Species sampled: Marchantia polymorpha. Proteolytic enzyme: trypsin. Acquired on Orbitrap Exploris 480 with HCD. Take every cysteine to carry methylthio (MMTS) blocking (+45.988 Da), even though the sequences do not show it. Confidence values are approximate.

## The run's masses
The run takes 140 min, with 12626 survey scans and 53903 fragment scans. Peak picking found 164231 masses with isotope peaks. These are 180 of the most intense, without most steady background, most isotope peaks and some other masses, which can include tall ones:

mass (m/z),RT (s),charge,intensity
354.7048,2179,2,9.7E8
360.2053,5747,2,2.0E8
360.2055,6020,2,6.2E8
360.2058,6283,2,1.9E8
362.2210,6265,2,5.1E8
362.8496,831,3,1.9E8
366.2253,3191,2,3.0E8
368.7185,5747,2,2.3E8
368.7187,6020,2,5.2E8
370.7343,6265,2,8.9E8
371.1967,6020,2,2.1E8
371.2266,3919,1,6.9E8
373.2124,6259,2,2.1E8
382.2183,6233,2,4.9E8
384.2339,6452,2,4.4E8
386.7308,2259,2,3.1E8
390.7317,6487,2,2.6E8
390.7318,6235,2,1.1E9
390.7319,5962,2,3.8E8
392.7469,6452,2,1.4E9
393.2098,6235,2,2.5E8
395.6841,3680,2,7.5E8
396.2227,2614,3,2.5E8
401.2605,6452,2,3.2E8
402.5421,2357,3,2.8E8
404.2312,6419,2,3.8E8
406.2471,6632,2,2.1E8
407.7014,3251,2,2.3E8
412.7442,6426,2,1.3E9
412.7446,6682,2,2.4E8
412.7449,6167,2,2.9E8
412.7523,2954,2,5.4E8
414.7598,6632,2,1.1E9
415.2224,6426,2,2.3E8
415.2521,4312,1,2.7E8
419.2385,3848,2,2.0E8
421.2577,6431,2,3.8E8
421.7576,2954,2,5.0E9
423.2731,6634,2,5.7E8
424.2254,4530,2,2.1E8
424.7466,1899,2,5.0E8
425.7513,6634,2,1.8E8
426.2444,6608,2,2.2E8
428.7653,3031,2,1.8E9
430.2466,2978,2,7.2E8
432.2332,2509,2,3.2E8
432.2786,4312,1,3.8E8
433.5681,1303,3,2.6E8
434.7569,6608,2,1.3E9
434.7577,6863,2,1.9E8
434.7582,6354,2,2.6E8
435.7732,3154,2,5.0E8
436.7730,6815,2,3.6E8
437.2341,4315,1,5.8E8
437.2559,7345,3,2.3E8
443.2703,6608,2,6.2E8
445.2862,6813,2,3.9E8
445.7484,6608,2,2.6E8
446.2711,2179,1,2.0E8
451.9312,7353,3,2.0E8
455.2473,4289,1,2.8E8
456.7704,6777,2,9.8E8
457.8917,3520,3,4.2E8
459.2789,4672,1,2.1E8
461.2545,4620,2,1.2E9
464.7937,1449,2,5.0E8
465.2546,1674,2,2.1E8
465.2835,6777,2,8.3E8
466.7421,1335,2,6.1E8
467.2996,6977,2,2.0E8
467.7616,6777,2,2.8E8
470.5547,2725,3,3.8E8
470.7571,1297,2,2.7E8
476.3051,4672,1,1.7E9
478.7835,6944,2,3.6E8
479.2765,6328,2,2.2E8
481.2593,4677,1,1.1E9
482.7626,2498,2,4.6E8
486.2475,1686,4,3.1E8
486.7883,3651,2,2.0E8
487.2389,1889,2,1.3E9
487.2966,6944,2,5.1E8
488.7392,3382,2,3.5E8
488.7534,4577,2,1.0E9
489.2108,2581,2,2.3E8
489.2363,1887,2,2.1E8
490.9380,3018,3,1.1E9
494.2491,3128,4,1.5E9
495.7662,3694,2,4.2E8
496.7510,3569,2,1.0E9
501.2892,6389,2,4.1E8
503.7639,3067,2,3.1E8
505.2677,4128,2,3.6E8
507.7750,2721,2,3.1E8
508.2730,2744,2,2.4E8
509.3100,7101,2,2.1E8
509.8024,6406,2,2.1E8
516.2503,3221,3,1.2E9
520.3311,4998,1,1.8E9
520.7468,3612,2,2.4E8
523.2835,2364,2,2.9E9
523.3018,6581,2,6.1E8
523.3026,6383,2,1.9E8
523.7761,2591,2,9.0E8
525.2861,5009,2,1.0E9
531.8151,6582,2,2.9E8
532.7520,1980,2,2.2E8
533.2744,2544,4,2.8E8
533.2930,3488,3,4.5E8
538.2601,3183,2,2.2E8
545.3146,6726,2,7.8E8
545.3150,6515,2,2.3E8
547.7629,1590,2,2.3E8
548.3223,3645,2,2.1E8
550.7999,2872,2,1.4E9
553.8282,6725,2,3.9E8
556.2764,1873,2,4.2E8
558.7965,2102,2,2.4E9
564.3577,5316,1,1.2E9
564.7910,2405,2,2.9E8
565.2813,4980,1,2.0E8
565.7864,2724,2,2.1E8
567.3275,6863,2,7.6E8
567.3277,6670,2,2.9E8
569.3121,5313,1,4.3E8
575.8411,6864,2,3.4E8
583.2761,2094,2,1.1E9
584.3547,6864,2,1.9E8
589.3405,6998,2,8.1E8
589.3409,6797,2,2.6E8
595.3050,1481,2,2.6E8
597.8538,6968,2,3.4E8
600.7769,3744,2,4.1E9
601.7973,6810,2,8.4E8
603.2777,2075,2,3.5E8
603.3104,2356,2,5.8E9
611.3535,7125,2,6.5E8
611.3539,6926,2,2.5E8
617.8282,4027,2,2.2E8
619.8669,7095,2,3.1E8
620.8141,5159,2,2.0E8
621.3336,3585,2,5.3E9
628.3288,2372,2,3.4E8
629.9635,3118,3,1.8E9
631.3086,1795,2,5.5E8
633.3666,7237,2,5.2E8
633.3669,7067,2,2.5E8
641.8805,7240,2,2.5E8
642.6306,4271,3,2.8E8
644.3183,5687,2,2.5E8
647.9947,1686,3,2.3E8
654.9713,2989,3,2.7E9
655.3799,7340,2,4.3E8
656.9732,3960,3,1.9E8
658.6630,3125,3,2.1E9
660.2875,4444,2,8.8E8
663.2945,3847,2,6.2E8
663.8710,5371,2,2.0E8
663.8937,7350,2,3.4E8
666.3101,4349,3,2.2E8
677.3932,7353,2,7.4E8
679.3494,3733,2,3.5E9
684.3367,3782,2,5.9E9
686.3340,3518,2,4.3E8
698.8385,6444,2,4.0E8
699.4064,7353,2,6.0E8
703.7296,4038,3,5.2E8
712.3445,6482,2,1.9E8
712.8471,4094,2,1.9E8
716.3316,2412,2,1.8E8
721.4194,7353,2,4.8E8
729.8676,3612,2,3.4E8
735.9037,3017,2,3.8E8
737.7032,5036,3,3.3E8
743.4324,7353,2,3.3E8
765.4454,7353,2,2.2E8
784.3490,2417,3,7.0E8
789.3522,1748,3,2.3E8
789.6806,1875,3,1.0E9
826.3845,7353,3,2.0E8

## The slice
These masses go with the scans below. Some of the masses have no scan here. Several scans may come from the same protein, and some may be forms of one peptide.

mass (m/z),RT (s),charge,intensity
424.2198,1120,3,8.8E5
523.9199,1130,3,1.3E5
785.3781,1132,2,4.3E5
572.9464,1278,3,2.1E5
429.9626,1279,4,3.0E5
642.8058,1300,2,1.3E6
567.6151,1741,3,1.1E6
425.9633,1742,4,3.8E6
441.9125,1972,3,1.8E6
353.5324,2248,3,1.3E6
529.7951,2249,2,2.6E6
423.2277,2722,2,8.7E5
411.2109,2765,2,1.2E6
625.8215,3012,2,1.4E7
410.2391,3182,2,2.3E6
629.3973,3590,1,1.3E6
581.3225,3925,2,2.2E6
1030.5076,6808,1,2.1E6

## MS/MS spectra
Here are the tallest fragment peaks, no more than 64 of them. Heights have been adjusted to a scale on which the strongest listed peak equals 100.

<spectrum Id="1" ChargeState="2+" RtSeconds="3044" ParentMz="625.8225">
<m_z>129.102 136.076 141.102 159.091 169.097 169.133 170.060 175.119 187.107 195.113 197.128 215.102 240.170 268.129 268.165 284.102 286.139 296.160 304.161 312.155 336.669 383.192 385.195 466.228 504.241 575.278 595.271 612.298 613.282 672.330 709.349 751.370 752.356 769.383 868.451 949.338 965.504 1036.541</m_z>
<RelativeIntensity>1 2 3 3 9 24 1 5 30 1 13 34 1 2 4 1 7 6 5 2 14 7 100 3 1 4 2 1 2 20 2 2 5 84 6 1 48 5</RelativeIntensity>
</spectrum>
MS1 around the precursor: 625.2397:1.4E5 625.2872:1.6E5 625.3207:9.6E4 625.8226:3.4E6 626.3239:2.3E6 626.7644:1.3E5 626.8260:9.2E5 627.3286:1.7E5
Assignments:
y1	175.119
y2	304.161
y4	504.241
y5	575.278
y6	672.330
y6^2+	336.669
y7	769.383
y7^2+	385.195
y8	868.451
y9	965.504
y10	1036.541
b2	215.102
b3	286.139
b4	383.192
y7-H2O	751.370
y7-NH3	752.356
b3-H2O	268.129
a2	187.107
int. AP-CO	141.102
int. AP	169.097
int. PV-CO	169.133
int. PP	195.113
int. PV	197.128
int. VAP	268.165
int. PPAAE	466.228
int. PPAAEE	595.271
Peptide matches:
1. DVAPVPPAAEER [0.99]

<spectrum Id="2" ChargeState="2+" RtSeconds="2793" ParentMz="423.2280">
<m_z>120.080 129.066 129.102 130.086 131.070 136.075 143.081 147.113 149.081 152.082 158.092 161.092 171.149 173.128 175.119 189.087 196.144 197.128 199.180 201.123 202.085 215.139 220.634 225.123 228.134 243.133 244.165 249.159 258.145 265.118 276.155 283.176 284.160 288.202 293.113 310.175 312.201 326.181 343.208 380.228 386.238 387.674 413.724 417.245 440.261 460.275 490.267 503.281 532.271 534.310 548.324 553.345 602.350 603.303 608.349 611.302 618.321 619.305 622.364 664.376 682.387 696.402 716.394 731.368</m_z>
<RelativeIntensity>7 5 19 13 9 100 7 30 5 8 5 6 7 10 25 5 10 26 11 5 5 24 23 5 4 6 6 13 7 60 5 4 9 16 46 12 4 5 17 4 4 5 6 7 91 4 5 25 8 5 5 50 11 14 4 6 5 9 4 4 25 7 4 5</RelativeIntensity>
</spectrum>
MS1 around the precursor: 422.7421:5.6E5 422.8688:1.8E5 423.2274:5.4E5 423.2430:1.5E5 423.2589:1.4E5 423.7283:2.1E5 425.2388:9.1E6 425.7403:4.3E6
Assignments:
y1	175.119
y3	343.208
y4	440.261
y4^2+	220.634
y5	553.345
y6	682.387
b2	293.113
y1-NH3	158.092
y3-NH3	326.181
y6-H2O	664.376
a2	265.118
int. EL-CO	215.139
int. EL-H2O	225.123
int. EL	243.133
Y immonium	136.075
Peptide matches:
1. YELPPAR [0.98]

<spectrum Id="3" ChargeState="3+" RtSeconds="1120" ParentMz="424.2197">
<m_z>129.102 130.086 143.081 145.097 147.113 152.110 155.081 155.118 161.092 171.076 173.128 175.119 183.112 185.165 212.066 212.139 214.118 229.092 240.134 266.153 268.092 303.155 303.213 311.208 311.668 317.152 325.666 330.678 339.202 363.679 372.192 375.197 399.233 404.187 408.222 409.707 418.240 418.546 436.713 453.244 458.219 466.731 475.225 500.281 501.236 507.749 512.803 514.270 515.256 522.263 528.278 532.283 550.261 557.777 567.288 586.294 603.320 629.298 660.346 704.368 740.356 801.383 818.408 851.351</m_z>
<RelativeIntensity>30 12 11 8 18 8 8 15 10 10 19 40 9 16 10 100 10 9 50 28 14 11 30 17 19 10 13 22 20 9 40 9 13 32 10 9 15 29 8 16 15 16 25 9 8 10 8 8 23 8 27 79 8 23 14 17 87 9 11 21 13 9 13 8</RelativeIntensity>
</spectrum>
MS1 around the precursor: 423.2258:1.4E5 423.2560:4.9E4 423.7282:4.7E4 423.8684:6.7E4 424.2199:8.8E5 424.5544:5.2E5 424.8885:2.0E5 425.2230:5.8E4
Assignments:
y1	175.119
y3	375.197
y4^2+	266.153
y6^2+	372.192
y7^2+	436.713
y8^2+	501.236
y9^2+	557.777
b3	399.233
b4	528.278
b6	740.356
y4-NH3	514.270
y5-NH3	629.298
y6-NH3^2+	363.679
a4	500.281
parent-NH3^3+	418.546
Peptide matches:
1. RLEEPDRAER [0.99]

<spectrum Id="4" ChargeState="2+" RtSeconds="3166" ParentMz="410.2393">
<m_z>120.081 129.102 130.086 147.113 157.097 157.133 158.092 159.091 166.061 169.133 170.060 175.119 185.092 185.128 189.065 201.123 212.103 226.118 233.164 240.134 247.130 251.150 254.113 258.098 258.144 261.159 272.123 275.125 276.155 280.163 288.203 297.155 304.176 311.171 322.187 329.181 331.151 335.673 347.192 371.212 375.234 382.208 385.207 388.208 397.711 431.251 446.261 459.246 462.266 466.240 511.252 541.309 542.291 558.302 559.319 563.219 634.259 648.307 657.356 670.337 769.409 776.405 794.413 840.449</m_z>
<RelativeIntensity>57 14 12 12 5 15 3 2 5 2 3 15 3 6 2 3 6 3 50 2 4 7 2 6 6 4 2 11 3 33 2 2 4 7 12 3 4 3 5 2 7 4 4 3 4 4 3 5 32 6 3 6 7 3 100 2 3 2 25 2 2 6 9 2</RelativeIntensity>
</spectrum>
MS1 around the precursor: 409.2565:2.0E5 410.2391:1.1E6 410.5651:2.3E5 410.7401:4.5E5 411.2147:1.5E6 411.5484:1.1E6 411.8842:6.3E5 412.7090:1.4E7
Assignments:
y1	175.119
y2	288.203
y3	375.234
y4	462.266
y5	559.319
y5^2+	280.163
b2	261.159
y1-NH3	158.092
y5-H2O	541.309
y5-NH3	542.291
a2	233.164
int. PS-CO	157.097
int. PS	185.092
int. SL	201.123
int. PSS-H2O	254.113
int. PSS	272.123
int. IPSS	385.207
F immonium	120.081
Peptide matches:
1. FIPSSLR [0.95]

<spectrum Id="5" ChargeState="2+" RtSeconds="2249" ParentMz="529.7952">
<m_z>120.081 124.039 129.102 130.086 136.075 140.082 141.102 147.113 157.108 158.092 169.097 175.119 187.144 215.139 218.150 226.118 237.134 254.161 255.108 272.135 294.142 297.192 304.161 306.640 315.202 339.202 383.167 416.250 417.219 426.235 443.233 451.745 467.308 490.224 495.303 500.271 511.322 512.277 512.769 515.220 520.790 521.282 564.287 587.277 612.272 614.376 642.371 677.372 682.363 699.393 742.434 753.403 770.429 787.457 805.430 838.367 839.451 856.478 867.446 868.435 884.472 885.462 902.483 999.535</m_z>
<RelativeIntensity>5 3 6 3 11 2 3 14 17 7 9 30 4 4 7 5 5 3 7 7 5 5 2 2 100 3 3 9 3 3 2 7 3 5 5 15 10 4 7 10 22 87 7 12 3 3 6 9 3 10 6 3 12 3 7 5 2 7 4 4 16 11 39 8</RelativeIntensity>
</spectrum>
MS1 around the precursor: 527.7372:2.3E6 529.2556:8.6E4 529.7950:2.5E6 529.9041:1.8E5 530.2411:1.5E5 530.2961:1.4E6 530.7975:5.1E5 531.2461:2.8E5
Assignments:
y1	175.119
y4	417.219
y5	564.287
y6	677.372
y7	805.430
y8	902.483
y8^2+	451.745
b2	254.161
b4	495.303
b5	642.371
b6	699.393
b7	770.429
b8	884.472
y1-H2O	157.108
y1-NH3	158.092
y2-NH3	272.135
y8-NH3	885.462
y8-NH3^2+	443.233
b2-NH3	237.134
b6-NH3	682.363
b7-NH3	753.403
b8-NH3	867.446
a4	467.308
a5	614.376
a7	742.434
a8	856.478
parent-H2O^2+	520.790
parent-NH3^2+	521.282
int. PQ	226.118
int. PQL	339.202
F immonium	120.081
Peptide matches:
1. RPQLFGANR [0.99]
Further peaks fit a co-eluting peptide: ADRGDPPEYPGEER/3 at m/z 529.90, with y2 304.161, y4 490.224, b5 515.220, y5 587.277, b6 612.272, b8 838.367

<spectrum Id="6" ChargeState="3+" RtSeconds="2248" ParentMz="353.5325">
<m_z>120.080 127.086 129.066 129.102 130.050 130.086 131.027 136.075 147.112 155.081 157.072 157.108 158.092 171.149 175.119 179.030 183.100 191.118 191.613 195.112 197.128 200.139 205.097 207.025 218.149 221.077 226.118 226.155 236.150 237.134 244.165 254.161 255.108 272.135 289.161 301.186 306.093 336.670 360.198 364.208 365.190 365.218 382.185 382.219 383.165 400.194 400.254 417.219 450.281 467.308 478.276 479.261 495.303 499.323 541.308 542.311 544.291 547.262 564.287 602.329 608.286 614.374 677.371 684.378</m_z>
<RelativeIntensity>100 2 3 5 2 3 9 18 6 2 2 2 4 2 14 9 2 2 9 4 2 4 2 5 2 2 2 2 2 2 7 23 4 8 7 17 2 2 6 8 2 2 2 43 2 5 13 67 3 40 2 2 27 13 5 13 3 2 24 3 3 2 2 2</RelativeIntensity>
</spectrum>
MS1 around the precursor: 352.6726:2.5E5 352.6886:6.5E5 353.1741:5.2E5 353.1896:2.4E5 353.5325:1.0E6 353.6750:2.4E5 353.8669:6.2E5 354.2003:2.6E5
The same neutral mass as scan 5, in a different charge state and at about the same time. Recurring here: scan 5's b2, b4, y1, y4, y5 and y6.
Assignments:
y1	175.119
y2	289.161
y3	360.198
y4	417.219
y5	564.287
y6	677.371
b2	254.161
b3	382.219
b3^2+	191.613
b4	495.303
y1-H2O	157.108
y1-NH3	158.092
y2-NH3	272.135
y4-NH3	400.194
y5-NH3	547.262
b2-H2O	236.150
b2-NH3	237.134
b3-H2O	364.208
b3-NH3	365.190
b3-NH3^2+	183.100
b4-NH3	478.276
a4	467.308
int. GA	129.066
int. FG	205.097
int. PQ	226.118
F immonium	120.080
Peptide matches:
1. RPQLFGANR [0.99]

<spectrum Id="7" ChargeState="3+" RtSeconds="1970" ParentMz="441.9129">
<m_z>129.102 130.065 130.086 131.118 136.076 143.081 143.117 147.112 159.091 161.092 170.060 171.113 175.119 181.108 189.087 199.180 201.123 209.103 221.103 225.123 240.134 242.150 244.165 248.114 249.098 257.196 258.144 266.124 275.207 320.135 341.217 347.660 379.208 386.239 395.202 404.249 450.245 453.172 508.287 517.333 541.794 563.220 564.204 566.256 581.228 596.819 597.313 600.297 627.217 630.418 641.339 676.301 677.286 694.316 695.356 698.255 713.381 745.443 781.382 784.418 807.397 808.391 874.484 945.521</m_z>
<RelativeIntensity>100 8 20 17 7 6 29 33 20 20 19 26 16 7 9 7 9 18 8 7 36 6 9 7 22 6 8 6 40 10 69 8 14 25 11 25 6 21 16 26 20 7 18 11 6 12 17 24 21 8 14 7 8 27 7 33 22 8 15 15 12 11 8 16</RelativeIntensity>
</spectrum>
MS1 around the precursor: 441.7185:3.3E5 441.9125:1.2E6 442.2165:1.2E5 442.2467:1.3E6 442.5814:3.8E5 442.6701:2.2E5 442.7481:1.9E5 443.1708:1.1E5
Assignments:
y1	147.112
y2	275.207
y3	404.249
y4	517.333
y5	630.418
y6	745.443
y7	874.484
y8	945.521
y9^2+	541.794
b2	242.150
b3	379.208
b4	450.245
b6	694.316
b6^2+	347.660
b7	807.397
y1-H2O	129.102
y1-NH3	130.086
y2-H2O	257.196
y3-H2O	386.239
y10-H2O^2+	596.819
y10-NH3^2+	597.313
b2-NH3	225.123
b6-H2O	676.301
b6-NH3	677.286
int. HAED	453.172
Peptide matches:
1. IQHAEDLIEKK [0.99]

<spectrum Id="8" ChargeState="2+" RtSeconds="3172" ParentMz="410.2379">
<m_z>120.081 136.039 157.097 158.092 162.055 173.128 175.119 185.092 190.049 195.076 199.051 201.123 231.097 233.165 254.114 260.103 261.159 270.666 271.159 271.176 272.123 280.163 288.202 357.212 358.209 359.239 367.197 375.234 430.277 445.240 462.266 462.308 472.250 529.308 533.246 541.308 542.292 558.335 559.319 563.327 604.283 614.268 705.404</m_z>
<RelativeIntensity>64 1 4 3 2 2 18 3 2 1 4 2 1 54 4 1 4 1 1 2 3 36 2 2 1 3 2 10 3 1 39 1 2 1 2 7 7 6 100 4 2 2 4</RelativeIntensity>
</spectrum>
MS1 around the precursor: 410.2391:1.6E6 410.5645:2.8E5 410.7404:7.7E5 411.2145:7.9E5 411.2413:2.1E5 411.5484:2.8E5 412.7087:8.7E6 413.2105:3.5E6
The same precursor as scan 4 and at about the same time. The peaks in common include that scan's b2, y1, y2, y3, y4, y5 and y5^2+.
Assignments:
y1	175.119
y2	288.202
y3	375.234
y4	462.266
y5	559.319
y5^2+	280.163
b2	261.159
b3	358.209
b4	445.240
y1-NH3	158.092
y2-NH3	271.176
y5-H2O	541.308
y5-NH3	542.292
y5-H2O^2+	271.159
a2	233.165
int. PS-CO	157.097
int. SL-CO	173.128
int. PS	185.092
int. SL	201.123
int. PSS-H2O	254.114
int. PSS	272.123
F immonium	120.081
Peptide matches:
1. FIPSSLR [0.95]

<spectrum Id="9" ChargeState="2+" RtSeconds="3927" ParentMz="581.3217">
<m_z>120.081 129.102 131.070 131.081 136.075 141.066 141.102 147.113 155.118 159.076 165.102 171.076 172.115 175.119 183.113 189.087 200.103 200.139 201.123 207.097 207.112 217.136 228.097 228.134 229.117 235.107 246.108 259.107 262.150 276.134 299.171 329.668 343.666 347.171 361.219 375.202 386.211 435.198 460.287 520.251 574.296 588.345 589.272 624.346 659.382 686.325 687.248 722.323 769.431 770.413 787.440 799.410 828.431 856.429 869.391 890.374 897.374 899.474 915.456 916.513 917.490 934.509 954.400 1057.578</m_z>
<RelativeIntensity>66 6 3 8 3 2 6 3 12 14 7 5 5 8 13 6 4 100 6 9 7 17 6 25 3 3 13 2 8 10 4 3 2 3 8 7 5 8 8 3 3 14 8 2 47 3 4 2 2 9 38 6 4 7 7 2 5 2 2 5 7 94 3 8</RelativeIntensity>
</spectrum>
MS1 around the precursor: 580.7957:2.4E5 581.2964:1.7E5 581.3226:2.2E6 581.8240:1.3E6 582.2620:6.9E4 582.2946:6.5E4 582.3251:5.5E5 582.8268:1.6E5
Assignments:
y1	175.119
y2	262.150
y3	361.219
y4	460.287
y5	588.345
y6	659.382
y7	787.440
y8	934.509
b2	228.134
b3	375.202
b5	574.296
y7-H2O	769.431
y7-NH3	770.413
y8-NH3	917.490
a2	200.139
int. QA	200.103
int. FQ	276.134
int. AQV	299.171
int. FQA	347.171
F immonium	120.081
Peptide matches:
1. NIFQAQVVSR [0.99]

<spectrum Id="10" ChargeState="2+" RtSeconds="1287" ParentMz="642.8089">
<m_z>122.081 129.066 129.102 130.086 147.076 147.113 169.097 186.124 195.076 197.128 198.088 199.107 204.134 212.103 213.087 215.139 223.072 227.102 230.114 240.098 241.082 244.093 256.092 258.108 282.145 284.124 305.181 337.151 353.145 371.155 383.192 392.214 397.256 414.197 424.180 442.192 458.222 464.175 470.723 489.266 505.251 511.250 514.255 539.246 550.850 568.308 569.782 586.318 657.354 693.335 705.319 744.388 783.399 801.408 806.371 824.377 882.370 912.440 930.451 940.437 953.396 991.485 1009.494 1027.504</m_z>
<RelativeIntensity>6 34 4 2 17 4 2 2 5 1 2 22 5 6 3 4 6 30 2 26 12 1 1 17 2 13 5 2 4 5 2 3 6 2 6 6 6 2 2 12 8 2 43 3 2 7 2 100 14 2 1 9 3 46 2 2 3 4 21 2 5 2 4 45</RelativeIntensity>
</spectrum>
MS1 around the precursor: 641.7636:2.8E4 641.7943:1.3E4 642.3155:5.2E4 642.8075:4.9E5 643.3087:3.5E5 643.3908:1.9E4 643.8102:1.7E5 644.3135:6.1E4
Assignments:
y1	147.113
y2	204.134
y3	305.181
y4	392.214
y5	489.266
y6	586.318
y7	657.354
y8	744.388
y9	801.408
y10	930.451
y11	1027.504
y11^2+	514.255
b2	258.108
y1-H2O	129.102
y1-NH3	130.086
y2-H2O	186.124
y6-H2O	568.308
y9-H2O	783.399
y10-H2O	912.440
y11-H2O	1009.494
y11-H2O^2+	505.251
b2-H2O	240.098
b2-NH3	241.082
b3-H2O	337.151
a2	230.114
int. AP	169.097
int. PE-CO	199.107
int. PE	227.102
int. PPS	282.145
int. PEG	284.124
int. PEGS	371.155
int. PPST	383.192
int. PEGSA	442.192
int. PEGSAP	539.246
Peptide matches:
1. EQPEGSAPPSTGK [0.99]

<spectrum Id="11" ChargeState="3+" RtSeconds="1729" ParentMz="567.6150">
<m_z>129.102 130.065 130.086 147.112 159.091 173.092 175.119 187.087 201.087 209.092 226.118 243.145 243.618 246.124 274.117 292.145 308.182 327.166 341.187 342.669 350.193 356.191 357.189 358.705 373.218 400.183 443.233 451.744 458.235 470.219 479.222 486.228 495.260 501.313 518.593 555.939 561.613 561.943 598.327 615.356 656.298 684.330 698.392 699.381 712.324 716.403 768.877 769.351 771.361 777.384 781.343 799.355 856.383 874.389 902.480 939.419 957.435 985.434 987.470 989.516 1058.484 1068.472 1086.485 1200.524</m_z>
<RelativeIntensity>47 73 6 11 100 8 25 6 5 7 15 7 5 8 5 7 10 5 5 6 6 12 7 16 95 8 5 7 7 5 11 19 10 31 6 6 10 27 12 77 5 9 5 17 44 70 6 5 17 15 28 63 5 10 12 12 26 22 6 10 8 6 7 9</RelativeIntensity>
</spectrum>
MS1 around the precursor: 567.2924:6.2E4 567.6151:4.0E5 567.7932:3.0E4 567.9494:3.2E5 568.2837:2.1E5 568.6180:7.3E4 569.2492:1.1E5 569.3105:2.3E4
Assignments:
y1	175.119
y3	373.218
y4	501.313
y5	615.356
y5^2+	308.182
y6	716.403
y6^2+	358.705
y7	902.480
y7^2+	451.744
y8	989.516
y8^2+	495.260
b2	201.087
b3	357.189
b4	486.228
b4^2+	243.618
b5^2+	292.145
b6	712.324
b7	799.355
b7^2+	400.183
b8	985.434
b9	1086.485
b10	1200.524
y3-NH3	356.191
y5-NH3	598.327
y6-H2O	698.392
y6-NH3	699.381
y6-NH3^2+	350.193
y7-NH3^2+	443.233
b7-H2O	781.343
b9-H2O	1068.472
b11-NH3^2+	656.298
a2	173.092
a4	458.235
a6	684.330
a7	771.361
a8	957.435
a9	1058.484
parent-H2O^3+	561.613
parent-NH3^3+	561.943
int. NK	243.145
int. SW-CO	246.124
int. SW	274.117
W immonium	159.091
Peptide matches:
1. AEREPESWTNKPTR [0.99]

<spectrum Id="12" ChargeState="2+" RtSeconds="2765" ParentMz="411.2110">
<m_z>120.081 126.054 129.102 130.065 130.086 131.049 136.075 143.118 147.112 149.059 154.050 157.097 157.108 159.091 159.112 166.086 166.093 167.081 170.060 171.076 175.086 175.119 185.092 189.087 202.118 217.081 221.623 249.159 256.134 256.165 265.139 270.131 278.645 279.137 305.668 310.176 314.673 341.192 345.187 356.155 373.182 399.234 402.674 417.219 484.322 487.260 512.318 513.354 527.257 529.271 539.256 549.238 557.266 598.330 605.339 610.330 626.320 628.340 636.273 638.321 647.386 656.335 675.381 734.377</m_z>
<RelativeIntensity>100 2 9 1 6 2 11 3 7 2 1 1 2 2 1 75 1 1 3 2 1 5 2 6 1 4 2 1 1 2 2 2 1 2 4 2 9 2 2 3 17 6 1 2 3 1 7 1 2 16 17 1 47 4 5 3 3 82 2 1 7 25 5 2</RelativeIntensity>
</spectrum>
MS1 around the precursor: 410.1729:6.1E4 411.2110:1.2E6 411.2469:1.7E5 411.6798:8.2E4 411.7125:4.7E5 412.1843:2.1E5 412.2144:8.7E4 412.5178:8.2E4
Assignments:
y1	166.086
y5	605.339
y6	734.377
b2	217.081
b3	373.182
b5	557.266
b5^2+	279.137
b6	656.335
b3-NH3	356.155
b5-H2O	539.256
b5-H2O^2+	270.131
b6-H2O	638.321
a2	189.087
a3	345.187
a5	529.271
a6	628.340
int. PS-CO	157.097
int. PS-H2O	167.081
int. PS	185.092
int. RPS	341.192
F immonium	120.081
Peptide matches:
1. SERPSVF [0.95]

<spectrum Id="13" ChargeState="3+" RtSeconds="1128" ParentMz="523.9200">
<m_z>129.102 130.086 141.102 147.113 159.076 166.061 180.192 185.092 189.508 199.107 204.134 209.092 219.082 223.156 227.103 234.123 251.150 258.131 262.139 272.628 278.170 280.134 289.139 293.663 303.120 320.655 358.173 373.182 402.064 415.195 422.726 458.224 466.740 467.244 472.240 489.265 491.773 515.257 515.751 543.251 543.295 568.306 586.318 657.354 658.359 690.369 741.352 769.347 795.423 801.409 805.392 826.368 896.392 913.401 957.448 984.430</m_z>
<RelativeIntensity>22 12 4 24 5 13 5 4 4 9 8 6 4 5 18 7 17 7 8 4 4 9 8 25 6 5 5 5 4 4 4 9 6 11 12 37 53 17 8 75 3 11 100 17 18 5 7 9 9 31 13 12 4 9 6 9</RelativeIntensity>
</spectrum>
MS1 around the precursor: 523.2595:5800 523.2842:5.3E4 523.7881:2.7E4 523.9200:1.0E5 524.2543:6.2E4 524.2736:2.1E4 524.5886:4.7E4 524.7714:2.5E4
Relative to scan 10, this peptide measures about 285.13 Da heavier. Recurring here: that scan's y1, y2, y5, y6, y7 and y9. Moved by the same mass: that scan's b2 to 543.251 (b4 here).
Assignments:
y1	147.113
y2	204.134
y5	489.265
y6	586.318
y6^2+	293.663
y7	657.354
y9	801.409
b3	415.195
b4	543.251
b5^2+	320.655
b6	769.347
b7	826.368
b8	913.401
b9	984.430
y1-H2O	129.102
y1-NH3	130.086
y5-NH3	472.240
y6-H2O	568.306
a4	515.257
a6	741.352
int. SA	159.076
int. PS	185.092
int. PE-CO	199.107
int. PE-H2O	209.092
int. PE	227.103
Peptide matches:
1. EREQPEGSAPPSTGK [0.99]

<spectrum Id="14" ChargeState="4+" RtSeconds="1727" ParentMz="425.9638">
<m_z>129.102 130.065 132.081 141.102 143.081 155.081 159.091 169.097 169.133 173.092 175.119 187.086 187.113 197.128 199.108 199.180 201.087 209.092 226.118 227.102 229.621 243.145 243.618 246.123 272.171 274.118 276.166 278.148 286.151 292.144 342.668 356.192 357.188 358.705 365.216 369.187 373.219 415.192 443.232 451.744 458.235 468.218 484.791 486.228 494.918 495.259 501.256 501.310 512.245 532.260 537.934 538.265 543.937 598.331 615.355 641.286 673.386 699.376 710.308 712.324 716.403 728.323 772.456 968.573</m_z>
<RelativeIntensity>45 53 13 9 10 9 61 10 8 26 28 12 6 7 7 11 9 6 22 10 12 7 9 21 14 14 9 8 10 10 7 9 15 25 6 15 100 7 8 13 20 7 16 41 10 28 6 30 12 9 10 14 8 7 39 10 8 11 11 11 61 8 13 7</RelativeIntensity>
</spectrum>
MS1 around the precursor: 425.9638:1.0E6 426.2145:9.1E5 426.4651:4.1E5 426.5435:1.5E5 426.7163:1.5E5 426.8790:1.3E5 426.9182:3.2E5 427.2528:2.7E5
The same neutral mass as scan 11, in a different charge state and at about the same time. The peaks in common include scan 11's y1, y3, y4, y5, y6, y6^2+, y7^2+ and y8^2+.
Assignments:
y1	175.119
y2	276.166
y3	373.219
y3^2+	187.113
y4	501.310
y5	615.355
y6	716.403
y6^2+	358.705
y7^2+	451.744
y8^2+	495.259
y13^3+	543.937
b2	201.087
b3	357.188
b4	486.228
b4^2+	243.618
b5^2+	292.144
b6	712.324
y3-NH3	356.192
y5-NH3	598.331
y6-NH3	699.376
y7-NH3^2+	443.232
b4-H2O	468.218
a2	173.092
a4	458.235
int. PT	199.108
int. EP-H2O	209.092
int. EP	227.102
int. NK	243.145
int. SW-CO	246.123
int. SW	274.118
int. ER	286.151
int. ERE	415.192
int. EREP	512.245
W immonium	159.091
Peptide matches:
1. AEREPESWTNKPTR [0.99]

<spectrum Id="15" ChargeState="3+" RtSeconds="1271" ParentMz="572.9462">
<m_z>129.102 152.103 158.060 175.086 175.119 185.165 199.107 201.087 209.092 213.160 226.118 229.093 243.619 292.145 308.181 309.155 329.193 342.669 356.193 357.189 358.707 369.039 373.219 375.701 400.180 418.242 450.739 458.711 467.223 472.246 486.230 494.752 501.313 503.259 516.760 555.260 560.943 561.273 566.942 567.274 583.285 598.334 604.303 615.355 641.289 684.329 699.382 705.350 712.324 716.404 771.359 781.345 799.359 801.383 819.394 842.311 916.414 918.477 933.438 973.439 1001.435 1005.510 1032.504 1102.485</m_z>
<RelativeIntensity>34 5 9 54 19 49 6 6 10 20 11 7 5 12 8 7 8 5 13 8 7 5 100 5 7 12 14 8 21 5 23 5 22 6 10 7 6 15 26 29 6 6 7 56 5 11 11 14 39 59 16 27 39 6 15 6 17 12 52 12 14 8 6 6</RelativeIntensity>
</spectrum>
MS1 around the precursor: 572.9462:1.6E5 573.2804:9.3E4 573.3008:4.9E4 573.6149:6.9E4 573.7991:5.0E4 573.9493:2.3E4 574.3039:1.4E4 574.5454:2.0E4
Compared with scan 14, this peptide measures about 15.99 Da heavier. Recurring here: scan 14's b5^2+, b6, y1, y3, y4, y5, y6 and y6^2+. Shifted by that mass, divided by the ion's charge: scan 14's y8^2+ to 503.259.
Assignments:
y1	175.119
y3	373.219
y4	501.313
y5	615.355
y5^2+	308.181
y6	716.404
y6^2+	358.707
y7	918.477
y8	1005.510
y8^2+	503.259
b2	201.087
b3	357.189
b4	486.230
b4^2+	243.619
b5	583.285
b5^2+	292.145
b6	712.324
b7	799.359
b7^2+	400.180
b8	1001.435
b9	1102.485
y3-NH3	356.193
y5-NH3	598.334
y6-NH3	699.382
y7-H2O^2+	450.739
b7-H2O	781.345
a3	329.193
a6	684.329
a7	771.359
a8	973.439
parent-H2O^3+	566.942
parent-NH3^3+	567.274
int. PT	199.107
Peptide matches:
1. AEREPESW[Oxidation]TNKPTR [0.90]

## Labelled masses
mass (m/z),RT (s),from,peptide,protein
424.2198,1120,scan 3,RLEEPDRAER,Eukaryotic translation initiation factor 3 subunit A (A0AAF6B5K3)
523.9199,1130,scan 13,EREQPEGSAPPSTGK,Eukaryotic translation initiation factor 3 subunit A (A0AAF6B5K3)
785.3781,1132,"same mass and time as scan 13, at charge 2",EREQPEGSAPPSTGK,Eukaryotic translation initiation factor 3 subunit A (A0AAF6B5K3)
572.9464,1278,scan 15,AEREPESW[Oxidation]TNKPTR,Eukaryotic translation initiation factor 3 subunit A (A0AAF6B5K3)
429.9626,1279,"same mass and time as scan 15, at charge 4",AEREPESW[Oxidation]TNKPTR,Eukaryotic translation initiation factor 3 subunit A (A0AAF6B5K3)
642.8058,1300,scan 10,EQPEGSAPPSTGK,Eukaryotic translation initiation factor 3 subunit A (A0AAF6B5K3)
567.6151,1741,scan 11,AEREPESWTNKPTR,Eukaryotic translation initiation factor 3 subunit A (A0AAF6B5K3)
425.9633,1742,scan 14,AEREPESWTNKPTR,Eukaryotic translation initiation factor 3 subunit A (A0AAF6B5K3)
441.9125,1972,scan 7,IQHAEDLIEKK,Eukaryotic translation initiation factor 3 subunit A (A0AAF6B5K3)
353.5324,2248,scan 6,RPQLFGANR,Eukaryotic translation initiation factor 3 subunit A (A0AAF6B5K3)
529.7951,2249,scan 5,RPQLFGANR,Eukaryotic translation initiation factor 3 subunit A (A0AAF6B5K3)
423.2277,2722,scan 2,YELPPAR,Eukaryotic translation initiation factor 3 subunit A (A0AAF6B5K3)
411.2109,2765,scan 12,SERPSVF,Eukaryotic translation initiation factor 3 subunit A (A0AAF6B5K3)
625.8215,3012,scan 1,DVAPVPPAAEER,Eukaryotic translation initiation factor 3 subunit A (A0AAF6B5K3)
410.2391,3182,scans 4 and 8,FIPSSLR,Eukaryotic translation initiation factor 3 subunit A (A0AAF6B5K3)
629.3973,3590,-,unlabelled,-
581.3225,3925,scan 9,NIFQAQVVSR,Eukaryotic translation initiation factor 3 subunit A (A0AAF6B5K3)
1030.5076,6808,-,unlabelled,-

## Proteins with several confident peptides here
- Scans 1, 2, 3, 4, 5, 6, 7, 8, 9, 10, 11, 12, 13, 14 and 15: 11 peptides of Eukaryotic translation initiation factor 3 subunit A (Mp_4g02610, A0AAF6B5K3). These scans cover residues 734-744, 754-763, 875-881, 883-924, 944-958, 969-975 and 1053-1059 of its 1094 residues.